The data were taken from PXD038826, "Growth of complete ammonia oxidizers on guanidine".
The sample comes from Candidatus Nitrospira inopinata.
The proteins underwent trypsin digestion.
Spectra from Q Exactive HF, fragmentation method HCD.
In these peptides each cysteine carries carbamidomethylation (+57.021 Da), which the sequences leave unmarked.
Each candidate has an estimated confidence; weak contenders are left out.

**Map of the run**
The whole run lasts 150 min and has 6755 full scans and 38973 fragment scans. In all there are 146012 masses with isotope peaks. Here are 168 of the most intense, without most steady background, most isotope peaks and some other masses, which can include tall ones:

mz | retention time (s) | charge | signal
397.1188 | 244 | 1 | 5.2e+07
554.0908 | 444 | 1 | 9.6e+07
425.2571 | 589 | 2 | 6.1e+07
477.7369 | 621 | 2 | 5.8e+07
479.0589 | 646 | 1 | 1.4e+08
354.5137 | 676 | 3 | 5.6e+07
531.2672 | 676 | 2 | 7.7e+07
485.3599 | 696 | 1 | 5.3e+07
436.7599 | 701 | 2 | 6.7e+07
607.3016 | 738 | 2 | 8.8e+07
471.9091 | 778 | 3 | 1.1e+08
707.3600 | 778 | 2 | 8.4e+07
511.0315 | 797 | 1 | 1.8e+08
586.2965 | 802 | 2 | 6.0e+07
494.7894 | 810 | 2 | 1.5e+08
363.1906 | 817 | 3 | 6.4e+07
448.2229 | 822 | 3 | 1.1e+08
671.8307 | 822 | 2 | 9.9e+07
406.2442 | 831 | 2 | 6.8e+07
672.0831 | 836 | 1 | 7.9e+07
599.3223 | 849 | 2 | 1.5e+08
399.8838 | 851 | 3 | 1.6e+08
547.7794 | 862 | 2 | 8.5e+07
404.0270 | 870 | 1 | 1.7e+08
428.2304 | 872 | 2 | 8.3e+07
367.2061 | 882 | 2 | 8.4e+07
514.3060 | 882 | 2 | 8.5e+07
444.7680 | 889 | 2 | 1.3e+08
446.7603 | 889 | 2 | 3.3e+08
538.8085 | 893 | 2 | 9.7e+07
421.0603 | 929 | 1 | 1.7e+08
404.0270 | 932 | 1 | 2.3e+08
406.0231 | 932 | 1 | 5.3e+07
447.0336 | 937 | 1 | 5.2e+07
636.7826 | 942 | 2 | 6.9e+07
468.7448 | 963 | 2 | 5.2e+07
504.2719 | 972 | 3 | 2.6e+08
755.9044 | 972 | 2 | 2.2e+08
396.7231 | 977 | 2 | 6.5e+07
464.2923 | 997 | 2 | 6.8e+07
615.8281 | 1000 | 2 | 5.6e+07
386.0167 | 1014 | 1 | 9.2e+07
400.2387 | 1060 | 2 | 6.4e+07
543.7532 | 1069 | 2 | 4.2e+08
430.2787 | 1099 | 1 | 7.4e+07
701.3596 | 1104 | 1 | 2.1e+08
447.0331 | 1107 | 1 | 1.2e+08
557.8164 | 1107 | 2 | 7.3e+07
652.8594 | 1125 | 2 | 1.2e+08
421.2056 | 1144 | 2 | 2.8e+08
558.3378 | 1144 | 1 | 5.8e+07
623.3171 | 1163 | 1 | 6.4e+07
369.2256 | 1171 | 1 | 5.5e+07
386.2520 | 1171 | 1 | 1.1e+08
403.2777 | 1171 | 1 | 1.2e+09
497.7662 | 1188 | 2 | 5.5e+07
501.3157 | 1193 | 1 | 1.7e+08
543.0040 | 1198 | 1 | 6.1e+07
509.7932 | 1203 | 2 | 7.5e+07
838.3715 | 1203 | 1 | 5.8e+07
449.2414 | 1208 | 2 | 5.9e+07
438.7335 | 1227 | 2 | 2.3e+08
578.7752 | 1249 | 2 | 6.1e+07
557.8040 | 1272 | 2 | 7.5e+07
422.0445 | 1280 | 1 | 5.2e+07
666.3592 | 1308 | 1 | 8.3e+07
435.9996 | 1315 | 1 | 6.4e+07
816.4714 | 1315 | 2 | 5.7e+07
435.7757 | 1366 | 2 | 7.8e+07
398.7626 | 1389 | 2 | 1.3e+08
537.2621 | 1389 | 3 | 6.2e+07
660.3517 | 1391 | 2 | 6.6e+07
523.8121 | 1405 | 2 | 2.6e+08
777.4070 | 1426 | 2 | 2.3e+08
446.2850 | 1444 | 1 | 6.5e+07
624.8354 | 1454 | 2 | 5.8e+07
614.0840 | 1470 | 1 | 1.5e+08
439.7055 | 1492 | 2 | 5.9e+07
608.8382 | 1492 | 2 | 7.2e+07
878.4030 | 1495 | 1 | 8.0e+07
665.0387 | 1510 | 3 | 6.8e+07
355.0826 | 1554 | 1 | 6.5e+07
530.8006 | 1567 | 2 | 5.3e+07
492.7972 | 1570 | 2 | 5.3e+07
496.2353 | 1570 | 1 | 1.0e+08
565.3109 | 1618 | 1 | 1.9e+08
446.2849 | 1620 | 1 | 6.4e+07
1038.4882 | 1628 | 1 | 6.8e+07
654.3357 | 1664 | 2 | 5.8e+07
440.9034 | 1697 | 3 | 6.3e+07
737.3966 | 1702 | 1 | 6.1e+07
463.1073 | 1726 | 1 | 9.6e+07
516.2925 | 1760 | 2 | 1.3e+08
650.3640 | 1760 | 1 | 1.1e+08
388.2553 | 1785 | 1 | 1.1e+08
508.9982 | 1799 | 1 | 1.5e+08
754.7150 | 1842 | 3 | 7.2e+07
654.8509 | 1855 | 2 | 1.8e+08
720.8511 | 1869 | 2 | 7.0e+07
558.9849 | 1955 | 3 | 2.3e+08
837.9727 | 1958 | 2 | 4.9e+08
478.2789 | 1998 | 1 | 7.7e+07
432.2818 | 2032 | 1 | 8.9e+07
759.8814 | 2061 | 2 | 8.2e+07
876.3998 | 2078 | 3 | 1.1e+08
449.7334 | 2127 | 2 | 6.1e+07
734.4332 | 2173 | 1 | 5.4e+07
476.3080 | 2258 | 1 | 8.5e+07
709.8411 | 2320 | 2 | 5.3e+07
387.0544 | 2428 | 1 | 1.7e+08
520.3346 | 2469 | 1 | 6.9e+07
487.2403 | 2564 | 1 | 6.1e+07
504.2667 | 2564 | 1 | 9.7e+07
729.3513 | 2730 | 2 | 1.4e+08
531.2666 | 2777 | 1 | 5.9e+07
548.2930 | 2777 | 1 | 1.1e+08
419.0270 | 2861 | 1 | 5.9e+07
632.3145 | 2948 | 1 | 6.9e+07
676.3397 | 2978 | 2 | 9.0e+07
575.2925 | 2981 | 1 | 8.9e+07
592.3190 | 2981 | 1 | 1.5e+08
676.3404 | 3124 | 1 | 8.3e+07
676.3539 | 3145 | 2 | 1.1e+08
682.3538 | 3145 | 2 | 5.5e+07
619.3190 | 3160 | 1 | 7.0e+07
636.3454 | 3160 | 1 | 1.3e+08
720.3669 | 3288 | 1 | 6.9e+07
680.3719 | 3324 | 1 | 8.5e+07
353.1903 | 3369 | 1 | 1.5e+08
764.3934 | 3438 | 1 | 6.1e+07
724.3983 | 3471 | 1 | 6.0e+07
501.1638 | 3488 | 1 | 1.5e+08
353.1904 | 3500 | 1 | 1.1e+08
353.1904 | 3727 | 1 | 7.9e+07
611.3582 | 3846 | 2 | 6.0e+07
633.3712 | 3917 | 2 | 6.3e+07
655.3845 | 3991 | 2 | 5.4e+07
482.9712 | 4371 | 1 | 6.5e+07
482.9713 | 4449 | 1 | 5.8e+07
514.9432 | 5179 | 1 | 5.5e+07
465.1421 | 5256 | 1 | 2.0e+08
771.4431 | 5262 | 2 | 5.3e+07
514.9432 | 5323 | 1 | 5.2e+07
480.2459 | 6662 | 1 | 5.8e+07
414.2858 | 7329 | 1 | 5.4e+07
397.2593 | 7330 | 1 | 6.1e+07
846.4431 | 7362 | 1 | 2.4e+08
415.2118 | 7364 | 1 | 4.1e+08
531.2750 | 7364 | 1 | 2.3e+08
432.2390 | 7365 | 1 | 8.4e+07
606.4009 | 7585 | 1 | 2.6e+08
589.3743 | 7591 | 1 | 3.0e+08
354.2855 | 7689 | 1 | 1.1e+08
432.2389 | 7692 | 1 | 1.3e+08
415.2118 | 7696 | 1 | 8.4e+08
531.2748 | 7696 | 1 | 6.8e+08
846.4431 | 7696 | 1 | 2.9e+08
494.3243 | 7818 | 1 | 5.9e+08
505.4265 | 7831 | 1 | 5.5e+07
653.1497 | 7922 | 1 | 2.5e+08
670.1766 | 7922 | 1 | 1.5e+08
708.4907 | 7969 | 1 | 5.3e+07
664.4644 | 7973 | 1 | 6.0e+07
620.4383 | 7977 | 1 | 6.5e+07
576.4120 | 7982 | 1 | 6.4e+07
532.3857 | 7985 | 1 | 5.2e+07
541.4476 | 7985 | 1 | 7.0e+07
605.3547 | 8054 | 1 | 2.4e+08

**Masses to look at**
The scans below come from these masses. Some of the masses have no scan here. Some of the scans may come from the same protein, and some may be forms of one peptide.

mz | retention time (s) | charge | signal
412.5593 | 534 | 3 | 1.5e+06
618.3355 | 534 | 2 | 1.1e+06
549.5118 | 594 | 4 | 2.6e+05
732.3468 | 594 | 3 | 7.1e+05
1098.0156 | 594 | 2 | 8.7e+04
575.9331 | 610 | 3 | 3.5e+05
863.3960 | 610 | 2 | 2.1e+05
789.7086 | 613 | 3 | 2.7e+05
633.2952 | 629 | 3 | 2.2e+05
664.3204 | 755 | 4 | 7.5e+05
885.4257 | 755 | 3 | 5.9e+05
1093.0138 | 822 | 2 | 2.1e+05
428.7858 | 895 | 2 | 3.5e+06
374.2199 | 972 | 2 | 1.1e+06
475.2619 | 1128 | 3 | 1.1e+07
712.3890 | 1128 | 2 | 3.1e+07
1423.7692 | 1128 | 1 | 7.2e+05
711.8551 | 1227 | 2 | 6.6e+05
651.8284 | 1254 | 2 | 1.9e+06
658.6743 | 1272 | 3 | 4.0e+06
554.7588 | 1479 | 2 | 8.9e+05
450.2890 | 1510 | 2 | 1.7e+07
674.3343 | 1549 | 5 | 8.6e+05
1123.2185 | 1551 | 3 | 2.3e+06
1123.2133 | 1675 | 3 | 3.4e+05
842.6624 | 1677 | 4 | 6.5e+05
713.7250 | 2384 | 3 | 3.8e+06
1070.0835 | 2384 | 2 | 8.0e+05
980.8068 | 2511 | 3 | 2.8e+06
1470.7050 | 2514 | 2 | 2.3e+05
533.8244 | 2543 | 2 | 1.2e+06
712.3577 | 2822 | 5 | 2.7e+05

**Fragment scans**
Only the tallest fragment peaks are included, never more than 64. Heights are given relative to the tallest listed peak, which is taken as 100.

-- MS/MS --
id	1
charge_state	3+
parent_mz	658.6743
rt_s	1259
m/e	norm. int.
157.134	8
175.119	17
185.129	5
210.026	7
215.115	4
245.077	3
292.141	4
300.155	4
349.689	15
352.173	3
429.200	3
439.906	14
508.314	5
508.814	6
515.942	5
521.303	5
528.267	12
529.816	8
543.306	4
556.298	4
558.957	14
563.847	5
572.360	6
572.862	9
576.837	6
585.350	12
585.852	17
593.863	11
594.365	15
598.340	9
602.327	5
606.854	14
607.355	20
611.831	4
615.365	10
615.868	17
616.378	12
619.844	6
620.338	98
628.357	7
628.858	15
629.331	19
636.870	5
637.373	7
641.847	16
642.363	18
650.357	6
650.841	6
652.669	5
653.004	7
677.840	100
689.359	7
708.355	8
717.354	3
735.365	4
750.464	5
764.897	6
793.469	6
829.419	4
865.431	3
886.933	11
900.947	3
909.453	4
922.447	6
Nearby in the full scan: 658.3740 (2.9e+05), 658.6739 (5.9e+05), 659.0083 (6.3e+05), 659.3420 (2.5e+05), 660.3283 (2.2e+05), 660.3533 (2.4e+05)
Fragment matches: -
Best candidate: no confident match

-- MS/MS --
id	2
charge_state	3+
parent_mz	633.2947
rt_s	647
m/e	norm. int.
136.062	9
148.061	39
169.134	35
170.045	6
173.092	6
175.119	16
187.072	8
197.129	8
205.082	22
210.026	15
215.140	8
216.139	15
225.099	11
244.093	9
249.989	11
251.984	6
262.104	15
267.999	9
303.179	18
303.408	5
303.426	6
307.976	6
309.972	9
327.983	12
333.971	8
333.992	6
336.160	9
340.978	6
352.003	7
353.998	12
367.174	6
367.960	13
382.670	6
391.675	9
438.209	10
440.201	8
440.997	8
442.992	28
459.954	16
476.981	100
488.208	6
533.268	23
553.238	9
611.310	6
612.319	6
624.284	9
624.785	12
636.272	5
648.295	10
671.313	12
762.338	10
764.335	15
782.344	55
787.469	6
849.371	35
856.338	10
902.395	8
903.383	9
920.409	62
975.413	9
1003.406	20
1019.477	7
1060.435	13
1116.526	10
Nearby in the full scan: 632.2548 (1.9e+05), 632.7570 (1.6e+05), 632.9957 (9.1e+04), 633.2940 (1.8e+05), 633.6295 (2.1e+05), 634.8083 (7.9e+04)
Fragment matches:
y1 +R 175.119
y3 +AG 303.179
y5 +TE 533.268
y6 +D 648.295
y7 +N 762.338
y8 +S 849.371
y9 +A 920.409
y10 +V 1019.477
y11 +P 1116.526
b2 +TA 173.092
b4 +GH 367.174
b5 +A 438.209
b6 +D 553.238
b8 +TQ 782.344
b8²⁺ 391.675
b9²⁺ +P 440.201
y9-H2O 902.395
y9-NH3 903.383
b7-H2O 636.272
b8-H2O 764.335
b8-H2O²⁺ 382.670
Best candidate: TAGHADTQPVASNDTEAGR (high, 99%)

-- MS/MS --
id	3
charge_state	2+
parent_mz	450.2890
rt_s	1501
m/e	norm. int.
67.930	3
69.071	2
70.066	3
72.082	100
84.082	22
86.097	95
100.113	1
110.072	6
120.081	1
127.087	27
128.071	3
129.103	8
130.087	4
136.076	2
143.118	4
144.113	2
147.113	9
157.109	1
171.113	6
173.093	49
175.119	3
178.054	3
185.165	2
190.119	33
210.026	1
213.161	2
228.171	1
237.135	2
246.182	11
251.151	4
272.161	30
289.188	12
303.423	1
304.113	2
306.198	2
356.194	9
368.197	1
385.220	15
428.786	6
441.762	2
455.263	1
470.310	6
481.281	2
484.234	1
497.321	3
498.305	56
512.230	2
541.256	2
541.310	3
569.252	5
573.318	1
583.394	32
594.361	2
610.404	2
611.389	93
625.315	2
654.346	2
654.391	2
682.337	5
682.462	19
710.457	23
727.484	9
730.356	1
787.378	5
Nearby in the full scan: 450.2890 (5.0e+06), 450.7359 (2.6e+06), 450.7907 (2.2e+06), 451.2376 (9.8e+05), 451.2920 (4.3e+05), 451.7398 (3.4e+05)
Fragment matches: -
Best candidate: unassigned

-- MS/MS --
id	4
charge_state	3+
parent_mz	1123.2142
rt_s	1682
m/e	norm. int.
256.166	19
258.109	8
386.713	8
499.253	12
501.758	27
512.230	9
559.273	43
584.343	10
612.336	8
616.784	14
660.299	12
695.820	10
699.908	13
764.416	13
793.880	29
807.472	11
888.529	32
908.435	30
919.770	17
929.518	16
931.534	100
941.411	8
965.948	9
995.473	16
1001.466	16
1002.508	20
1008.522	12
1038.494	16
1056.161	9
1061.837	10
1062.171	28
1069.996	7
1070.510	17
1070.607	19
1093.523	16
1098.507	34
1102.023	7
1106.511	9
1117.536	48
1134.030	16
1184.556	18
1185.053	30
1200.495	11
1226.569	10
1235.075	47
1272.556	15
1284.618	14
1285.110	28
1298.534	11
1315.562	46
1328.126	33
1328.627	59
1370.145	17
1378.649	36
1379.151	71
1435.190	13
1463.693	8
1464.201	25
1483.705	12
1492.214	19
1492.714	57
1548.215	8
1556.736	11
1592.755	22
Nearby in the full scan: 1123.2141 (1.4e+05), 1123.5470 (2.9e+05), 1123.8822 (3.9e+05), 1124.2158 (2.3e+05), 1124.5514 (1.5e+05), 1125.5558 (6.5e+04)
Fragment matches:
y7²⁺ 386.713
y9 +TE 1002.508
y9²⁺ 501.758
y10 +D 1117.536
y10²⁺ 559.273
y11²⁺ +N(+0.98) 616.784
y12²⁺ +S 660.299
y13²⁺ +A 695.820
y15²⁺ +PV 793.880
y17²⁺ +TQ 908.435
y18²⁺ +D 965.948
y19²⁺ +A 1001.466
y20²⁺ +H 1069.996
y21²⁺ +G 1098.507
y22²⁺ +A 1134.030
y23²⁺ +T 1184.556
y24²⁺ +T 1235.075
y25²⁺ +V 1284.618
y26²⁺ +S 1328.126
y27²⁺ +T 1378.649
y28²⁺ +L 1435.190
y29²⁺ +G 1463.693
y30²⁺ +G 1492.214
y31²⁺ +E 1556.736
y32³⁺ +A 1061.837
b3 +ALA 256.166
b6 +EGG 499.253
b7 +L 612.336
y24-NH3²⁺ 1226.569
y27-NH3²⁺ 1370.145
y30-NH3²⁺ 1483.705
y31-NH3²⁺ 1548.215
a7 584.343
int(AEG) 258.109
y32³⁺ 13C 1062.171
y23²⁺ 13C 1185.053
y25²⁺ 13C 1285.110
y26²⁺ 13C 1328.627
y27²⁺ 13C 1379.151
y29²⁺ 13C 1464.201
y30²⁺ 13C 1492.714
Best candidate: ALAEGGLTSVTTAGHADTQPVASN(+0.98)DTEAGRAQNR (high, 99%)

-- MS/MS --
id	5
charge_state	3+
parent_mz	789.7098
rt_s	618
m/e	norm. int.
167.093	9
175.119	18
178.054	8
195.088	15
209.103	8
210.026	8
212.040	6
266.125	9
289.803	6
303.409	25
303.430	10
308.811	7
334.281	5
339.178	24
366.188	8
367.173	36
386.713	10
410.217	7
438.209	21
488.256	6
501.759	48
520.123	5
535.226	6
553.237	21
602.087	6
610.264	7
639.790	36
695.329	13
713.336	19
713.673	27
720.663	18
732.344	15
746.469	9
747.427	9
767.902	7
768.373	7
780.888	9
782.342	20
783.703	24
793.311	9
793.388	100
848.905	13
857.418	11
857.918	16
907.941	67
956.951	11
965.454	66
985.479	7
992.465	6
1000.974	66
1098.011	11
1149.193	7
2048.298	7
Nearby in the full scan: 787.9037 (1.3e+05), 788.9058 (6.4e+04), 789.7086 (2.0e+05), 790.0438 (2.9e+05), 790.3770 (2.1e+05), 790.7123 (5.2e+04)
Against scan 2, the neutral mass is about 469.25 Da heavier. Shared peaks include that scan's b4, b5, b6, b8 and y1.
Fragment matches:
y1 +R 175.119
y4 +AQN 488.256
y7²⁺ +AGR 386.713
y9²⁺ +TE 501.759
y13²⁺ 695.329
y15²⁺ +PV 793.388
y16²⁺ +Q 857.418
y17²⁺ +T 907.941
y18²⁺ +D 965.454
y19²⁺ +A 1000.974
y20³⁺ +H 713.336
y21²⁺ +G 1098.011
y21³⁺ 732.344
b4 367.173
b5 +A 438.209
b6 +D 553.237
b8 +TQ 782.342
y9-NH3 985.479
y16-NH3²⁺ 848.905
y18-NH3²⁺ 956.951
y19-NH3²⁺ 992.465
b6-H2O 535.226
a4 339.178
a5 410.217
precursor-H2O³⁺ 783.703
int(GH-CO) 167.093
int(GH) 195.088
int(HA) 209.103
int(AGH) 266.125
y20³⁺ 13C 713.673
y16²⁺ 13C 857.918
Best candidate: TAGHADTQPVASNDTEAGRAQNR (high, 99%)

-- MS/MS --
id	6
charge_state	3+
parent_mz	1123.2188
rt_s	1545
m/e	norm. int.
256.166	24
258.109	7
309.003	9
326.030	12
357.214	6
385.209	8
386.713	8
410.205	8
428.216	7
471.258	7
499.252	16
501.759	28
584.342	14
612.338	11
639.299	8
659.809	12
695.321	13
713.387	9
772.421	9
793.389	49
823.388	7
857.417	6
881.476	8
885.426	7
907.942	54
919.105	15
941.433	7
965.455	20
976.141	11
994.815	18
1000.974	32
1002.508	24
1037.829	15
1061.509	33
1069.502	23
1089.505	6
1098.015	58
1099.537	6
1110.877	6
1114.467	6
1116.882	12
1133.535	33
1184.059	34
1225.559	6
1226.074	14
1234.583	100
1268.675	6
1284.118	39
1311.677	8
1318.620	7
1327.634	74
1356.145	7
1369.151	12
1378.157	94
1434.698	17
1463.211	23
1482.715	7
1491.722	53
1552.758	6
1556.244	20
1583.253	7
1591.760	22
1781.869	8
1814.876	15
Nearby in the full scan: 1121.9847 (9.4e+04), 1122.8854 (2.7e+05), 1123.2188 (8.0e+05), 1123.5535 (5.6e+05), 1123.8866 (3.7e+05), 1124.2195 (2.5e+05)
Fragment matches:
y7 772.421
y7²⁺ 386.713
y9 +TE 1002.508
y9²⁺ 501.759
y12 +SND 1318.620
y12²⁺ 659.809
y15²⁺ +PVA 793.389
y16²⁺ +Q 857.417
y17 +T 1814.876
y17²⁺ 907.942
y18²⁺ +D 965.455
y19²⁺ +A 1000.974
y20²⁺ +H 1069.502
y21²⁺ +G 1098.015
y22²⁺ +A 1133.535
y23²⁺ +T 1184.059
y24²⁺ +T 1234.583
y25²⁺ +V 1284.118
y26²⁺ +S 1327.634
y27²⁺ +T 1378.157
y28²⁺ +L 1434.698
y29²⁺ +G 1463.211
y30²⁺ +G 1491.722
y31²⁺ +E 1556.244
y31³⁺ 1037.829
y32²⁺ +A 1591.760
y32³⁺ 1061.509
b3 +ALA 256.166
b4 +E 385.209
b6 +GG 499.252
b7 +L 612.338
b8 +T 713.387
b17 1552.758
b19 +TQ 1781.869
y21-NH3²⁺ 1089.505
y24-NH3²⁺ 1226.074
y27-H2O²⁺ 1369.151
y30-H2O²⁺ 1482.715
y32-NH3²⁺ 1583.253
b10-H2O 881.476
a4 357.214
a6 471.258
a7 584.342
precursor-H2O³⁺ 1116.882
int(AEG) 258.109
Best candidate: ALAEGGLTSVTTAGHADTQPVASNDTEAGRAQNR selected as M+1 (high, 99%)

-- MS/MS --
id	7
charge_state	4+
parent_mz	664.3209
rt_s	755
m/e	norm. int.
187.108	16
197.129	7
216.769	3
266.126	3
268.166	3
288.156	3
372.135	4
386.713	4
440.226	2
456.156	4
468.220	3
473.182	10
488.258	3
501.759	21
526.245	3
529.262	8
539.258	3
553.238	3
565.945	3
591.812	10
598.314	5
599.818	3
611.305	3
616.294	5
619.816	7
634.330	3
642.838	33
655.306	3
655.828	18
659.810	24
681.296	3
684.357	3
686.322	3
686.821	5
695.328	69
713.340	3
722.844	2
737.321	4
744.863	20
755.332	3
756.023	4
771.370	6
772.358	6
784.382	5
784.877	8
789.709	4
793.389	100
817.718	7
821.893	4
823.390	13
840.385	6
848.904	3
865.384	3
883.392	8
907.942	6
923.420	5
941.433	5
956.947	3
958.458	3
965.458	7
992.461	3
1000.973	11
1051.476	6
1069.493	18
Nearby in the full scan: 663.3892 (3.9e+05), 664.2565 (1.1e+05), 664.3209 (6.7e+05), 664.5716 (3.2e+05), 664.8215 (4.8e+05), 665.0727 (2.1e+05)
Against scan 5, the neutral mass is about 287.15 Da heavier. The peaks in common include scan 5's y7²⁺, y9²⁺, y13²⁺, y15²⁺, y17²⁺, y18²⁺, y19²⁺ and y20³⁺. Shifted by that mass: that scan's b6 to 840.385 (b9 here), b8 to 1069.493 (b11 here).
Fragment matches:
y4 488.258
y7²⁺ +AGR 386.713
y9²⁺ +TE 501.759
y11²⁺ +ND 616.294
y12²⁺ +S 659.810
y13²⁺ +A 695.328
y14²⁺ +V 744.863
y15²⁺ +P 793.389
y15³⁺ 529.262
y17²⁺ +TQ 907.942
y18²⁺ +D 965.458
y19²⁺ +A 1000.973
y20³⁺ +H 713.340
y22³⁺ +AG 756.023
y23³⁺ +T 789.709
y24³⁺ +T 823.390
b2 +SV 187.108
b3 +T 288.156
b9 840.385
b10 +T 941.433
b11 +Q 1069.493
y6-NH3 684.357
y13-H2O²⁺ 686.322
y13-NH3²⁺ 686.821
y15-H2O²⁺ 784.382
y15-NH3²⁺ 784.877
y16-NH3²⁺ 848.904
y18-NH3²⁺ 956.947
y19-NH3²⁺ 992.461
b10-H2O 923.420
b11-H2O 1051.476
b11-H2O²⁺ 526.245
int(PV) 197.129
int(AGH) 266.126
int(PVA) 268.166
Best candidate: SVTTAGHADTQPVASNDTEAGRAQNR (high, 99%)

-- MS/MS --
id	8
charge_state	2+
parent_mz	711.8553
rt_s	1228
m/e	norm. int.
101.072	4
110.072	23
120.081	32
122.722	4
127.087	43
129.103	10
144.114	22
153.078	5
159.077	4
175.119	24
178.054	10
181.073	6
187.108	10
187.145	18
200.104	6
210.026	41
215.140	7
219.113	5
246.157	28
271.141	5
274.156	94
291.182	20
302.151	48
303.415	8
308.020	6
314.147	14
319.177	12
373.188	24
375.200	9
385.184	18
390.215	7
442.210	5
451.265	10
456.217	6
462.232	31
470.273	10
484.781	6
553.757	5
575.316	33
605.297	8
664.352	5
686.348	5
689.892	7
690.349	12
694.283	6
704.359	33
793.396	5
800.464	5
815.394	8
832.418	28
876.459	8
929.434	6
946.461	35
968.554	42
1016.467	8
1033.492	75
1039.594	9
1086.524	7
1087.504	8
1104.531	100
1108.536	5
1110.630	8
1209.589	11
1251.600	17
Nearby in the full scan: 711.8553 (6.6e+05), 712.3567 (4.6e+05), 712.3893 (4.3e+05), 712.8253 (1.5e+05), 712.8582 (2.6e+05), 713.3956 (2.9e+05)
Fragment matches:
y1 +R 175.119
y2 +A 246.157
y3 +E 375.200
y4 +S 462.232
y5 +L 575.316
y6 +E 704.359
y7 +Q 832.418
y8 +N 946.461
y9 +S 1033.492
y10 +A 1104.531
y11 +F 1251.600
b2 +K(+43.01)F 319.177
b3 +A 390.215
y6-H2O 686.348
y7-NH3 815.394
y8-NH3 929.434
y9-NH3 1016.467
y10-H2O 1086.524
y10-NH3 1087.504
b2-NH3 302.151
b3-NH3 373.188
a1 144.114
a2 291.182
int(AS) 159.077
int(FA) 219.113
imm Q 101.072
imm F 120.081
Best candidate: K(+43.01)FASNQELSEAR (medium, 80%) / (+43.01)-KFASNQELSEAR (very low, 5%)
The site of the modification is ambiguous.

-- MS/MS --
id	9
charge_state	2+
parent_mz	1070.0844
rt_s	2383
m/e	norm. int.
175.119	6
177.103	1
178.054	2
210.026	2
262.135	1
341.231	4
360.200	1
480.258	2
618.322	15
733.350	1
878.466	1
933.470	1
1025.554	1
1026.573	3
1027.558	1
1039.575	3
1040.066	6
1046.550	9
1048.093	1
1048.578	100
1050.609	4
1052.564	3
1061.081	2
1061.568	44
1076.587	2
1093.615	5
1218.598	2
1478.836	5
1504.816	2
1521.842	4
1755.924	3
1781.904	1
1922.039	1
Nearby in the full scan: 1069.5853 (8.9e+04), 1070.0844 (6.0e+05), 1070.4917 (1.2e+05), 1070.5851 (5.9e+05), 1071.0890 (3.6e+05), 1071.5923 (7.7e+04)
Fragment matches:
y1 +R 175.119
y5 618.322
y6 +D 733.350
y8 +SI 933.470
y9 +I 1046.550
y11 +GD 1218.598
y16 1755.924
y16²⁺ 878.466
b10 1093.615
b14 1521.842
b10-NH3 1076.587
b14-NH3 1504.816
precursor-H2O²⁺ 1061.081
precursor-NH3²⁺ 1061.568
Best candidate: (+43.01)-ALRPQIAKGDISIDLNSER (very low, 20%) / ALRPQIAK(+43.01)GDISIDLNSER (very low, 15%)
The site of the modification is ambiguous.

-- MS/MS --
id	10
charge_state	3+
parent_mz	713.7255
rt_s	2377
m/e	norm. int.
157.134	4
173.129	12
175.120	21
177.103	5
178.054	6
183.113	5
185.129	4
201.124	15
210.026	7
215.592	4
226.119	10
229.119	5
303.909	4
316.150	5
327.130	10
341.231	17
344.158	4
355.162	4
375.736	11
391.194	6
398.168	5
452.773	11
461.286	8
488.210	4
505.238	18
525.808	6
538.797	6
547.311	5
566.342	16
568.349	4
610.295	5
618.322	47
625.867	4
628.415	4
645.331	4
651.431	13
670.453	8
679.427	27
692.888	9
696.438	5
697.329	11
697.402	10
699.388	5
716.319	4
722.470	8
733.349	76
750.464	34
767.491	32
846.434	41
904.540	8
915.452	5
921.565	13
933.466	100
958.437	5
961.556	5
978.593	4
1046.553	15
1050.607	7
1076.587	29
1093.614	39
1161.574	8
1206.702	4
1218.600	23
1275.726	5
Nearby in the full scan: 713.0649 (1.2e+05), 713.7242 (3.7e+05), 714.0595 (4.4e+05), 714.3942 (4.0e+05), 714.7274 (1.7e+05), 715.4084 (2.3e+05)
Fragment matches:
y1 +R 175.120
y3 +SE 391.194
y4 +N 505.238
y5 +L 618.322
y6 +D 733.349
y7 +I 846.434
y8 +S 933.466
y9 +I 1046.553
y10 +D 1161.574
y11 +G 1218.600
b2 +AL 185.129
b3 +R 341.231
b5 +PQ 566.342
b6 +I 679.427
b7 +A 750.464
b7²⁺ 375.736
b8 +K(+43.01) 921.565
b8²⁺ 461.286
b9 +G 978.593
b10 +D 1093.614
b10²⁺ 547.311
b11 +I 1206.702
y4-NH3 488.210
y6-NH3 716.319
y8-H2O 915.452
b8-NH3 904.540
b8-NH3²⁺ 452.773
b9-NH3 961.556
b10-NH3 1076.587
b10-NH3²⁺ 538.797
b12-H2O 1275.726
a2 157.134
a6 651.431
a7 722.470
int(IS-CO) 173.129
int(IS-H2O) 183.113
int(IS) 201.124
int(PQ) 226.119
int(DI) 229.119
int(DIS) 316.150
int(K(+43.01)GD) 344.158
Best candidate: ALRPQIAK(+43.01)GDISIDLNSER (fairly high, 90%)

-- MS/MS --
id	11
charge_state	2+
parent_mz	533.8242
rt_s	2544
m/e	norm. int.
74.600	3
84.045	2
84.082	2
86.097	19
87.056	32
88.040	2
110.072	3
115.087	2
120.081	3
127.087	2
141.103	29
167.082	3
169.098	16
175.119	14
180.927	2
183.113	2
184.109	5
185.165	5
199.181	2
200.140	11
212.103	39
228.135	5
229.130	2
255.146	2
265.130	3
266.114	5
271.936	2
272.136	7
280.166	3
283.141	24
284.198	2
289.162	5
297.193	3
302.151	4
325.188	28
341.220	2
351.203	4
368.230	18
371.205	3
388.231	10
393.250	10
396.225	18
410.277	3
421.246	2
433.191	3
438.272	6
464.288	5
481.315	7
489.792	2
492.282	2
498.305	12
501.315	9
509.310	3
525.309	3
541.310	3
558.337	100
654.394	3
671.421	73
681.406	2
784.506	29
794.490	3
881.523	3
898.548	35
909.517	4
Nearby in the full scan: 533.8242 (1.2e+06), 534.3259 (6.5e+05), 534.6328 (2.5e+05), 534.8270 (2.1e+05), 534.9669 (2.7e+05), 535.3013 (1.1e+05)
Fragment matches:
y1 +R 175.119
y2 +N 289.162
y3 +V 388.231
y4 +L 501.315
y5 +G 558.337
y6 +L 671.421
y7 +L 784.506
y8 +N 898.548
y9²⁺ +P 498.305
b2 +AP 169.098
b3 +N 283.141
b4 +L 396.225
b5 +L 509.310
y2-NH3 272.136
y3-NH3 371.205
y5-NH3 541.310
y6-NH3 654.394
y8-NH3 881.523
y9-NH3²⁺ 489.792
b3-H2O 265.130
b3-NH3 266.114
b5-NH3 492.282
a2 141.103
a3 255.146
a4 368.230
a5 481.315
precursor-NH3²⁺ 525.309
int(PN-CO) 184.109
int(NL-CO) 200.140
int(PN) 212.103
int(NL) 228.135
int(LLG) 284.198
int(PNL) 325.188
int(NLL) 341.220
int(PNLL) 438.272
imm L/I 86.097
imm N 87.056
Best candidate: APNLLGLVNR (high, 99%)

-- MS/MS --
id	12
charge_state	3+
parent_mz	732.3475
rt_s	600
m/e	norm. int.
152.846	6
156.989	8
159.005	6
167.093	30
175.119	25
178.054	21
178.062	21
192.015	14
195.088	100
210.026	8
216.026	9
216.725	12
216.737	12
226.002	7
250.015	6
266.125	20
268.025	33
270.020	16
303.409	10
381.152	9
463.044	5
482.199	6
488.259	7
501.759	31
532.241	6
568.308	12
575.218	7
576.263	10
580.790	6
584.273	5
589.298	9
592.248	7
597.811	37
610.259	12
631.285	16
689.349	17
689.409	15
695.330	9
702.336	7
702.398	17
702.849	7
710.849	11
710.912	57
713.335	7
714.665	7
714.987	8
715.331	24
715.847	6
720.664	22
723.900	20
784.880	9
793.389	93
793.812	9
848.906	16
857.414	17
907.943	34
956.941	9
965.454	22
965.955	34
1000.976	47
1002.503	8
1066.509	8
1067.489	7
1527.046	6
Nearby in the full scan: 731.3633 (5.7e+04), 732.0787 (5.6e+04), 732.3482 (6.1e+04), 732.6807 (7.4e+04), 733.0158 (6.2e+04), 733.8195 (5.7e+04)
Relative to scan 5, this peptide measures about 172.09 Da lighter. Shared peaks include scan 5's y9²⁺, y13²⁺, y15²⁺, y16²⁺, y17²⁺, y18²⁺, y19²⁺ and y20³⁺. Moved by the same mass: that scan's b4 to 195.088 (b2 here), b5 to 266.125 (b3 here), b6 to 381.152 (b4 here), b8 to 610.259 (b6 here).
Fragment matches:
y1 +R 175.119
y4 +AQN 488.259
y9 1002.503
y9²⁺ 501.759
y13²⁺ 695.330
y15²⁺ +PV 793.389
y16²⁺ +Q 857.414
y17²⁺ +T 907.943
y18²⁺ +D 965.454
y19²⁺ +A 1000.976
y20³⁺ +H 713.335
b2 +GH 195.088
b3 +A 266.125
b4 +D 381.152
b5 +T 482.199
b6 +Q 610.259
y15-NH3²⁺ 784.880
y16-NH3²⁺ 848.906
y18-NH3²⁺ 956.941
b6-H2O 592.248
a2 167.093
int(PVASND) 584.273
y18²⁺ 13C 965.955
Best candidate: GHADTQPVASNDTEAGRAQNR (fairly high, 90%)

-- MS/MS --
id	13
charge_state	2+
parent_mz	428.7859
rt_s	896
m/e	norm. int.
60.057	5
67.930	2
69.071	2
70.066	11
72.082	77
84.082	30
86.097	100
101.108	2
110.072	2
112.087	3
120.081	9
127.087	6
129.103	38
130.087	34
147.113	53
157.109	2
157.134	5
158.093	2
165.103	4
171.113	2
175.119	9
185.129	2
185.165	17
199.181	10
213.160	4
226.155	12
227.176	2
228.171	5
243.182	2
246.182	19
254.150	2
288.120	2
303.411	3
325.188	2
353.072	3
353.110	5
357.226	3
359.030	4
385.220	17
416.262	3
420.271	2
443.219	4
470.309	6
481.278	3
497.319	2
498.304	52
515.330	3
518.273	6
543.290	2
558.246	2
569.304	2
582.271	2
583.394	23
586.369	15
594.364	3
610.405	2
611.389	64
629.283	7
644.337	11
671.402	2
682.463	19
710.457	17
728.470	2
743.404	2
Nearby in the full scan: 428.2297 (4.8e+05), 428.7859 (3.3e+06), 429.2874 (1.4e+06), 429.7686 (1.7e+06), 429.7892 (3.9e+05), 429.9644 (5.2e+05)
Fragment matches:
y1 +K 147.113
y2 +V 246.182
b3 +RVE 385.220
b4 +I 498.304
b5 +I 611.389
b6 +V 710.457
y1-H2O 129.103
y1-NH3 130.087
y2-H2O 228.171
b4-NH3 481.278
b5-NH3 594.364
a3 357.226
a4 470.309
a5 583.394
a6 682.463
precursor-NH3²⁺ 420.271
int(IV-CO) 185.165
int(II-CO) 199.181
int(IV) 213.160
int(II) 227.176
imm V 72.082
imm K-NH3 84.082
imm L/I 86.097
imm K 101.108
imm R-NH3 112.087
Best candidate: RVEIIVK (fairly high, 90%)

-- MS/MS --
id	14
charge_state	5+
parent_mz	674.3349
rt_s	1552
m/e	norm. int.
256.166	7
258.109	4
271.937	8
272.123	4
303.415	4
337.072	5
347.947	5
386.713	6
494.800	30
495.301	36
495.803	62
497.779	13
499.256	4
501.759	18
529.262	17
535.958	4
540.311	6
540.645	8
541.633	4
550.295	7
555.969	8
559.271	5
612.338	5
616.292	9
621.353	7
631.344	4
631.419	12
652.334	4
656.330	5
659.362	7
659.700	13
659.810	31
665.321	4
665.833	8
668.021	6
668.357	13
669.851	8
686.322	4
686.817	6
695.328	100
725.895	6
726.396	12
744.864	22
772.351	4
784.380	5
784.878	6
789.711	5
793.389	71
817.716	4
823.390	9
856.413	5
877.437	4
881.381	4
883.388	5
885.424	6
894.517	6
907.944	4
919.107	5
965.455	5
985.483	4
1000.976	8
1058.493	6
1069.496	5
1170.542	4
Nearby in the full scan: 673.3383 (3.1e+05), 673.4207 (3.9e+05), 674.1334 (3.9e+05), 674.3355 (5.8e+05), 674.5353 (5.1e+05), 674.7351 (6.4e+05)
Fragment matches:
y7²⁺ 386.713
y9²⁺ +TE 501.759
y10²⁺ +D 559.271
y11²⁺ +N 616.292
y12²⁺ +S 659.810
y13²⁺ +A 695.328
y14²⁺ +V 744.864
y15²⁺ +P 793.389
y15³⁺ 529.262
y17²⁺ +TQ 907.944
y18²⁺ +D 965.455
y19²⁺ +A 1000.976
y20²⁺ +H 1069.496
y23³⁺ +TAG 789.711
y24³⁺ +T 823.390
y25³⁺ +V 856.413
y26³⁺ +S 885.424
y27³⁺ +T 919.107
b3 +ALA 256.166
b6 +EGG 499.256
b7 +L 612.338
y9-NH3 985.483
y13-H2O²⁺ 686.322
y13-NH3²⁺ 686.817
y15-H2O²⁺ 784.380
y15-NH3²⁺ 784.878
int(AEG) 258.109
Best candidate: ALAEGGLTSVTTAGHADTQPVASNDTEAGRAQNR selected as M+1 (high, 99%)

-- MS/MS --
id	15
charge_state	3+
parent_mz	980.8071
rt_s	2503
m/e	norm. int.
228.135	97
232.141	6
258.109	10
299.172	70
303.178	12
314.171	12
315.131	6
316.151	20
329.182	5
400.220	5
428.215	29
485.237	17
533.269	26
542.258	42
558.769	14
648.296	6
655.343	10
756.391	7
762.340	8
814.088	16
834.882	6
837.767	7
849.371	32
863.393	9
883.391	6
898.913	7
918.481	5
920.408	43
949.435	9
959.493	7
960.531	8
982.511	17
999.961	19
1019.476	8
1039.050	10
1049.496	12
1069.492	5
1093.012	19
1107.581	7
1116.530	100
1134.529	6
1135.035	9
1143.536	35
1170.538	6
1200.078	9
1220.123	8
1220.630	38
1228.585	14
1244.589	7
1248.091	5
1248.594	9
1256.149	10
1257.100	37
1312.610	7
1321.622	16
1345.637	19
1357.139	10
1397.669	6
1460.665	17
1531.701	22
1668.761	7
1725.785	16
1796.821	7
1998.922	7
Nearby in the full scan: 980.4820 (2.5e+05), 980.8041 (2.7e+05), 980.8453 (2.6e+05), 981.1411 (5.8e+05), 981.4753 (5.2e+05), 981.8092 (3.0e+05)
Against scan 2, the neutral mass is about 1042.54 Da heavier. The peaks in common include scan 2's y3, y5, y6, y7, y8, y9, y10 and y11.
Fragment matches:
y2 +GR 232.141
y3 +A 303.178
y5 +TE 533.269
y6 +D 648.296
y7 +N 762.340
y8 +S 849.371
y9 +A 920.408
y10 +V 1019.476
y11 +P 1116.530
y11²⁺ 558.769
y12 +Q 1244.589
y13 +T 1345.637
y14 +D 1460.665
y15 +A 1531.701
y16 +H 1668.761
y16²⁺ 834.882
y17 +G 1725.785
y17²⁺ 863.393
y18 +A 1796.821
y18²⁺ 898.913
y19²⁺ +T 949.435
y20 +T 1998.922
y20²⁺ 999.961
y21²⁺ +V 1049.496
y22²⁺ +S 1093.012
y23²⁺ +T 1143.536
y24²⁺ +L 1200.078
y25²⁺ +G 1228.585
y26²⁺ +G 1257.100
y27²⁺ +E 1321.622
y28²⁺ +A 1357.139
b2 +(+43.01)-AL 228.135
b3 +A 299.172
b4 +E 428.215
b5 +G 485.237
b6 +G 542.258
b7 +L 655.343
b8 +T 756.391
y23-H2O²⁺ 1134.529
y26-H2O²⁺ 1248.091
y26-NH3²⁺ 1248.594
y27-H2O²⁺ 1312.610
a4 400.220
int(AEG) 258.109
int(LAE) 314.171
int(AEGG) 315.131
int(GGLT) 329.182
y23-H2O²⁺ 13C 1135.035
Best candidate: (+43.01)-ALAEGGLTSVTTAGHADTQPVASNDTEAGR (fairly high, 90%)

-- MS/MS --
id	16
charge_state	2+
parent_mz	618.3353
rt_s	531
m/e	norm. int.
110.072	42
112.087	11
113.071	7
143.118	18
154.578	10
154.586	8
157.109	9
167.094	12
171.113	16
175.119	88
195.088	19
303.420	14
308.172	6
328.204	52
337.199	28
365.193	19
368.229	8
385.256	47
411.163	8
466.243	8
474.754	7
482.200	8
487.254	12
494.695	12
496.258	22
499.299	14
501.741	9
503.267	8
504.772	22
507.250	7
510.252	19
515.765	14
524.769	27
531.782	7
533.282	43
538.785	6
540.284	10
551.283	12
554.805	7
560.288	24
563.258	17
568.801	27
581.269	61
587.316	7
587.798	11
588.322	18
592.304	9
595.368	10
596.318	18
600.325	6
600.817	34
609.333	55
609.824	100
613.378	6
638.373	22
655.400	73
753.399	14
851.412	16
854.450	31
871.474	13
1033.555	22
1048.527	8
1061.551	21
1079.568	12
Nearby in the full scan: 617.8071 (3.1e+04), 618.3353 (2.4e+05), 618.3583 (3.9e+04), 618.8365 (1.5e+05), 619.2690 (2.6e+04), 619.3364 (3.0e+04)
Fragment matches:
y1 +R 175.119
y3 +PL 385.256
y5 +NR 655.400
y5²⁺ 328.204
y7 +TD 871.474
y8²⁺ +H 504.772
y9²⁺ +G 533.282
y10²⁺ +A 568.801
b2 +VA 171.113
b4 +GH 365.193
b5 +T 466.243
b6 +D 581.269
b8 +NR 851.412
b10 +PL 1061.551
y1-H2O 157.109
y3-NH3 368.229
y5-NH3 638.373
y6-NH3 753.399
y7-NH3 854.450
y8-NH3²⁺ 496.258
y9-NH3 1048.527
y9-NH3²⁺ 524.769
y10-NH3²⁺ 560.288
b6-H2O 563.258
a2 143.118
a4 337.199
a10 1033.555
precursor-H2O²⁺ 609.333
precursor-NH3²⁺ 609.824
int(GH-CO) 167.094
int(GH) 195.088
int(GHTD) 411.163
imm H 110.072
imm R-NH3 112.087
Best candidate: VAGHTDNRPLR (high, 99%)

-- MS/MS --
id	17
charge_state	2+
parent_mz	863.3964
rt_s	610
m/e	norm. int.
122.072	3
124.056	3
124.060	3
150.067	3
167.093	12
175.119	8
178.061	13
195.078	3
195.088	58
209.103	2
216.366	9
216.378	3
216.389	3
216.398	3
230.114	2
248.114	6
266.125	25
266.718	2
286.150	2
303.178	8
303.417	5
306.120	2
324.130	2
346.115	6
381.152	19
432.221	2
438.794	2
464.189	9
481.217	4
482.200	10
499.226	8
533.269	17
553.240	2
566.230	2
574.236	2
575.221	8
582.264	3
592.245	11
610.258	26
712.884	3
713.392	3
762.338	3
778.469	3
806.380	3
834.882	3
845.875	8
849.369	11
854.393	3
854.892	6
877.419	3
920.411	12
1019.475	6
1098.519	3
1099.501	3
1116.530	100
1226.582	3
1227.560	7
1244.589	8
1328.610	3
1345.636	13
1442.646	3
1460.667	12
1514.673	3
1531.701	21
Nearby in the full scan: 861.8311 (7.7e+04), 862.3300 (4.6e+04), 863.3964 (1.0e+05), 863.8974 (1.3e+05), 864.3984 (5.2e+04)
Against scan 2, this peptide measures about 172.08 Da lighter. The peaks in common include scan 2's y1, y3, y5, y7, y8, y9, y10 and y11. Shifted by that mass: that scan's b4 to 195.088 (b2 here), b5 to 266.125 (b3 here), b6 to 381.152 (b4 here), b8 to 610.258 (b6 here).
Fragment matches:
y1 +R 175.119
y3 +AG 303.178
y4 +E 432.221
y5 +T 533.269
y7 +ND 762.338
y8 +S 849.369
y9 +A 920.411
y10 +V 1019.475
y11 +P 1116.530
y12 +Q 1244.589
y13 +T 1345.636
y14 +D 1460.667
y15 +A 1531.701
y16²⁺ +H 834.882
b2 +GH 195.088
b3 +A 266.125
b4 +D 381.152
b5 +T 482.200
b6 +Q 610.258
b8 +PV 806.380
b9 +A 877.419
y3-NH3 286.150
y11-H2O 1098.519
y11-NH3 1099.501
y12-H2O 1226.582
y12-NH3 1227.560
y13-NH3 1328.610
y14-H2O 1442.646
y15-NH3 1514.673
b3-H2O 248.114
b5-H2O 464.189
b6-H2O 592.245
a2 167.093
a6 582.264
precursor-H2O²⁺ 854.393
int(HA) 209.103
int(TQ) 230.114
int(HAD) 324.130
precursor-H2O²⁺ 13C 854.892
Best candidate: GHADTQPVASNDTEAGR (high, 99%)

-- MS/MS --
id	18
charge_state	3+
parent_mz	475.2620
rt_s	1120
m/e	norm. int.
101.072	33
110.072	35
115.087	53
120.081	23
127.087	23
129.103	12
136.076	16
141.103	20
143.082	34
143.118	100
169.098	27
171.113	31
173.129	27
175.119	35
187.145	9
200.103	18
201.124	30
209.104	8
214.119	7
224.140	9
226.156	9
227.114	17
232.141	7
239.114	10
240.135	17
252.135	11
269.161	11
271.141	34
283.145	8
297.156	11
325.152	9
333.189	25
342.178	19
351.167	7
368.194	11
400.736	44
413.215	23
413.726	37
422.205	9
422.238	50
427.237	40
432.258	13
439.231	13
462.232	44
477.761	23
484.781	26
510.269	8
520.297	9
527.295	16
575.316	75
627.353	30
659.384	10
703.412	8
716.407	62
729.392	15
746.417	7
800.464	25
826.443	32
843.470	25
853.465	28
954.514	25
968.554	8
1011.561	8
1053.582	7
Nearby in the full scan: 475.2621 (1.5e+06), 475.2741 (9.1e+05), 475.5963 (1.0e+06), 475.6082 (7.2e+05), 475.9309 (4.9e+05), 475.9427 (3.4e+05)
Fragment matches:
y1 +R 175.119
y3 +SA 333.189
y4 +E 462.232
y5 +L 575.316
y6 +K(+43.01) 746.417
y7 +P 843.470
y7²⁺ 422.238
y9 +PA 1011.561
b2 +AA 143.082
b3 +Q 271.141
b4 +A 342.178
b5 +A 413.215
b6 +P 510.269
y6-NH3 729.392
y7-NH3 826.443
y7-NH3²⁺ 413.726
b4-NH3 325.152
a2 115.087
int(AAP) 240.135
int(QAAP) 368.194
imm Q 101.072
Best candidate: AAQAAPAPK(+43.01)LESAR (fairly high, 90%)

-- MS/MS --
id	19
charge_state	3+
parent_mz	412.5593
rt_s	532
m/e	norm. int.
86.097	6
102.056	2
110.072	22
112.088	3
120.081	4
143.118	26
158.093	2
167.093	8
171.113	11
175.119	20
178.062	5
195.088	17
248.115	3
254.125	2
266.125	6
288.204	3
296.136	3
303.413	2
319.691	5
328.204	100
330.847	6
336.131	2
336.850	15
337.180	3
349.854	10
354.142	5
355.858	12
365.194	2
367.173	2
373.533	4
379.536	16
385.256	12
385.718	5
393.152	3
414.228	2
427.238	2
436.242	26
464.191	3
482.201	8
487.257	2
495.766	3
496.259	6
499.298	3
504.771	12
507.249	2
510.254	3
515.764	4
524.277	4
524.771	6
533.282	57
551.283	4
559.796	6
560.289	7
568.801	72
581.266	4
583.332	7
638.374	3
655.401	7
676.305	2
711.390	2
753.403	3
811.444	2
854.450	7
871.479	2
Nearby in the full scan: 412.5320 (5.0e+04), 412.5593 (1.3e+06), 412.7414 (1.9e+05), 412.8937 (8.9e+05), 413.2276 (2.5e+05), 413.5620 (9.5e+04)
The same neutral mass as scan 16, in a different charge state and at about the same time. The peaks in common include that scan's y1, y3, y5, y5²⁺, y7, y8²⁺, y9²⁺ and y10²⁺.
Fragment matches:
y1 +R 175.119
y2 +L 288.204
y3 +P 385.256
y5 +NR 655.401
y5²⁺ 328.204
y6²⁺ +D 385.718
y7 +T 871.479
y7²⁺ 436.242
y8²⁺ +H 504.771
y8³⁺ 336.850
y9²⁺ +G 533.282
y9³⁺ 355.858
y10²⁺ +A 568.801
y10³⁺ 379.536
b2 +VA 171.113
b4 +GH 365.194
b6 +TD 581.266
y1-NH3 158.093
y5-NH3 638.374
y5-NH3²⁺ 319.691
y6-NH3 753.403
y7-NH3 854.450
y7-H2O²⁺ 427.238
y8-H2O²⁺ 495.766
y8-NH3²⁺ 496.259
y9-H2O²⁺ 524.277
y9-NH3²⁺ 524.771
y10-H2O²⁺ 559.796
y10-NH3²⁺ 560.289
a2 143.118
int(GH-CO) 167.093
int(GH) 195.088
int(AGH) 266.125
int(GHT) 296.136
int(HTD-H2O) 336.131
int(HTD) 354.142
int(AGHT) 367.173
imm L/I 86.097
imm H 110.072
imm R-NH3 112.088
Best candidate: VAGHTDNRPLR (high, 99%)

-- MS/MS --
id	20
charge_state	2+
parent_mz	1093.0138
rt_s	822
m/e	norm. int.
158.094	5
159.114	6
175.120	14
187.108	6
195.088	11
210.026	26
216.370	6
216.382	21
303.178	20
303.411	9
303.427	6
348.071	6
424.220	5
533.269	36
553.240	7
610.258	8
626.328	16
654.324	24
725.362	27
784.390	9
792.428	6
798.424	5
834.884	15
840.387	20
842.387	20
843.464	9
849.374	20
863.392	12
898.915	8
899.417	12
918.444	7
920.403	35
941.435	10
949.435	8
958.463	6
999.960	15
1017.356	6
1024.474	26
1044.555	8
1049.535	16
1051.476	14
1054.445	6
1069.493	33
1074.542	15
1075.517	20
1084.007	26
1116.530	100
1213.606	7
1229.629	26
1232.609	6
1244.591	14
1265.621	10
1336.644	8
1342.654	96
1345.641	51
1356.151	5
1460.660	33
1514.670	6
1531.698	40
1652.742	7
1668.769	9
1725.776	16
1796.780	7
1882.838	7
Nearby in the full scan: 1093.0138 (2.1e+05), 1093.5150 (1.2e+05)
Against scan 2, this peptide measures about 287.15 Da heavier. Shared peaks include scan 2's y1, y3, y5, y8, y9 and y11. Moved by the same mass: that scan's b4 to 654.324 (b7 here), b5 to 725.362 (b8 here), b6 to 840.387 (b9 here), b8 to 1069.493 (b11 here).
Fragment matches:
y1 +R 175.120
y3 +AG 303.178
y5 +TE 533.269
y8 +SND 849.374
y9 +A 920.403
y11 +PV 1116.530
y12 +Q 1244.591
y13 +T 1345.641
y14 +D 1460.660
y15 +A 1531.698
y16 +H 1668.769
y16²⁺ 834.884
y17 +G 1725.776
y17²⁺ 863.392
y18²⁺ +A 898.915
y19²⁺ +T 949.435
y20²⁺ +T 999.960
b2 +SV 187.108
b7 654.324
b8 +A 725.362
b9 +D 840.387
b10 +T 941.435
b11 +Q 1069.493
b13 +PV 1265.621
b14 +A 1336.644
b17 +SND 1652.742
b19 +TE 1882.838
y1-NH3 158.094
y15-NH3 1514.670
b11-H2O 1051.476
a2 159.114
a7 626.328
precursor-H2O²⁺ 1084.007
int(GH) 195.088
y18²⁺ 13C 899.417
Best candidate: SVTTAGHADTQPVASNDTEAGR (high, 99%)

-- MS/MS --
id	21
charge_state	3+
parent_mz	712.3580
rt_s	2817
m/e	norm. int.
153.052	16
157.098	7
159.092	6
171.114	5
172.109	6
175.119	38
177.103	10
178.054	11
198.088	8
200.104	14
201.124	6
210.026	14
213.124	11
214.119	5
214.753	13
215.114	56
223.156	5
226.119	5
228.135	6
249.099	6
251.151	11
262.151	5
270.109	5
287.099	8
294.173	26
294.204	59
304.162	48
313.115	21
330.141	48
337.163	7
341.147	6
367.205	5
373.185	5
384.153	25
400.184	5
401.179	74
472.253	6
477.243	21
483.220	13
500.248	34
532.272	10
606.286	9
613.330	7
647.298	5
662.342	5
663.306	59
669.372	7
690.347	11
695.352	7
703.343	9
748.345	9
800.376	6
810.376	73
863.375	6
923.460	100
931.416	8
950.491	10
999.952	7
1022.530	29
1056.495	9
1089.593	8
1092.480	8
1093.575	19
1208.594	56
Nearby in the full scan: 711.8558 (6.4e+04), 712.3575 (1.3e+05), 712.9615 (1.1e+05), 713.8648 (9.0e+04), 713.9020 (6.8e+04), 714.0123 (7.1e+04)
Fragment matches: -
Best candidate: no confident match

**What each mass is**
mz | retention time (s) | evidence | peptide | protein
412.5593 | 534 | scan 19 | VAGHTDNRPLR | Putative Outer membrane protein, OmpA/MotB family (A0A0S4L0I5)
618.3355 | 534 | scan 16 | VAGHTDNRPLR | Putative Outer membrane protein, OmpA/MotB family (A0A0S4L0I5)
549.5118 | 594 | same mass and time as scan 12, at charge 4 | GHADTQPVASNDTEAGRAQNR | Putative Outer membrane protein, OmpA/MotB family (A0A0S4L0I5)
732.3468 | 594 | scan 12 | GHADTQPVASNDTEAGRAQNR | Putative Outer membrane protein, OmpA/MotB family (A0A0S4L0I5)
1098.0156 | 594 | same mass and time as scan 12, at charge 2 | GHADTQPVASNDTEAGRAQNR | Putative Outer membrane protein, OmpA/MotB family (A0A0S4L0I5)
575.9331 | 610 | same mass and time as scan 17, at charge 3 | GHADTQPVASNDTEAGR | Putative Outer membrane protein, OmpA/MotB family (A0A0S4L0I5)
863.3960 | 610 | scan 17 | GHADTQPVASNDTEAGR | Putative Outer membrane protein, OmpA/MotB family (A0A0S4L0I5)
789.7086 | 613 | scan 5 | TAGHADTQPVASNDTEAGRAQNR | Putative Outer membrane protein, OmpA/MotB family (A0A0S4L0I5)
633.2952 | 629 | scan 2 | TAGHADTQPVASNDTEAGR | Putative Outer membrane protein, OmpA/MotB family (A0A0S4L0I5)
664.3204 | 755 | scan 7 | SVTTAGHADTQPVASNDTEAGRAQNR | Putative Outer membrane protein, OmpA/MotB family (A0A0S4L0I5)
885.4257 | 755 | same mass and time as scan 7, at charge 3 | SVTTAGHADTQPVASNDTEAGRAQNR | Putative Outer membrane protein, OmpA/MotB family (A0A0S4L0I5)
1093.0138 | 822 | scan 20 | SVTTAGHADTQPVASNDTEAGR | Putative Outer membrane protein, OmpA/MotB family (A0A0S4L0I5)
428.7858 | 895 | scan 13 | RVEIIVK | Putative Outer membrane protein, OmpA/MotB family (A0A0S4L0I5)
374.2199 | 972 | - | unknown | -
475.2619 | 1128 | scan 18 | AAQAAPAPK(+43.01)LESAR | Putative Outer membrane protein, OmpA/MotB family (A0A0S4L0I5)
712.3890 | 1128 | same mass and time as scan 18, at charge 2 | AAQAAPAPK(+43.01)LESAR | Putative Outer membrane protein, OmpA/MotB family (A0A0S4L0I5)
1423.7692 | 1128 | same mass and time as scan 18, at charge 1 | AAQAAPAPK(+43.01)LESAR | Putative Outer membrane protein, OmpA/MotB family (A0A0S4L0I5)
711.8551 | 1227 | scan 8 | K(+43.01)FASNQELSEAR (site uncertain) | Putative Outer membrane protein, OmpA/MotB family (A0A0S4L0I5)
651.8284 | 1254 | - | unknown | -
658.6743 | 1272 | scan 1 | unknown | -
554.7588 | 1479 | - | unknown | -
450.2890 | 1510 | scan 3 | unknown | -
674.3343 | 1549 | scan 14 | ALAEGGLTSVTTAGHADTQPVASNDTEAGRAQNR selected as M+1 | Putative Outer membrane protein, OmpA/MotB family (A0A0S4L0I5)
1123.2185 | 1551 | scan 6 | ALAEGGLTSVTTAGHADTQPVASNDTEAGRAQNR selected as M+1 | Putative Outer membrane protein, OmpA/MotB family (A0A0S4L0I5)
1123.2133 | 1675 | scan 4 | ALAEGGLTSVTTAGHADTQPVASN(+0.98)DTEAGRAQNR | Putative Outer membrane protein, OmpA/MotB family (A0A0S4L0I5)
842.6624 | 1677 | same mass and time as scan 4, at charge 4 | ALAEGGLTSVTTAGHADTQPVASN(+0.98)DTEAGRAQNR | Putative Outer membrane protein, OmpA/MotB family (A0A0S4L0I5)
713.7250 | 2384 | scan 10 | ALRPQIAK(+43.01)GDISIDLNSER | Putative Outer membrane protein, OmpA/MotB family (A0A0S4L0I5)
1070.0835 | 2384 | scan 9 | (+43.01)-ALRPQIAKGDISIDLNSER (only a guess) | Putative Outer membrane protein, OmpA/MotB family (A0A0S4L0I5), if the peptide is right
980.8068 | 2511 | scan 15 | (+43.01)-ALAEGGLTSVTTAGHADTQPVASNDTEAGR | Putative Outer membrane protein, OmpA/MotB family (A0A0S4L0I5)
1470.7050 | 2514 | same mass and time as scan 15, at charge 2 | (+43.01)-ALAEGGLTSVTTAGHADTQPVASNDTEAGR | Putative Outer membrane protein, OmpA/MotB family (A0A0S4L0I5)
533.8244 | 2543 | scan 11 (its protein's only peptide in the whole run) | APNLLGLVNR | Cytochrome c domain-containing protein (A0A0S4KW09) (rests on one peptide)
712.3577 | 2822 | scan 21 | unknown | -

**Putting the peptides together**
- Scans 2, 4, 5, 6, 7, 8, 10, 12, 13, 14, 15, 16, 17, 18, 19 and 20: 13 peptides of Putative Outer membrane protein, OmpA/MotB family (NITINOP_3176, A0A0S4L0I5, Candidatus Nitrospira). These scans cover residues 150-163, 169-187, 230-240, 246-257 and 264-304 of its 304 residues. Scan 9 may belong here too.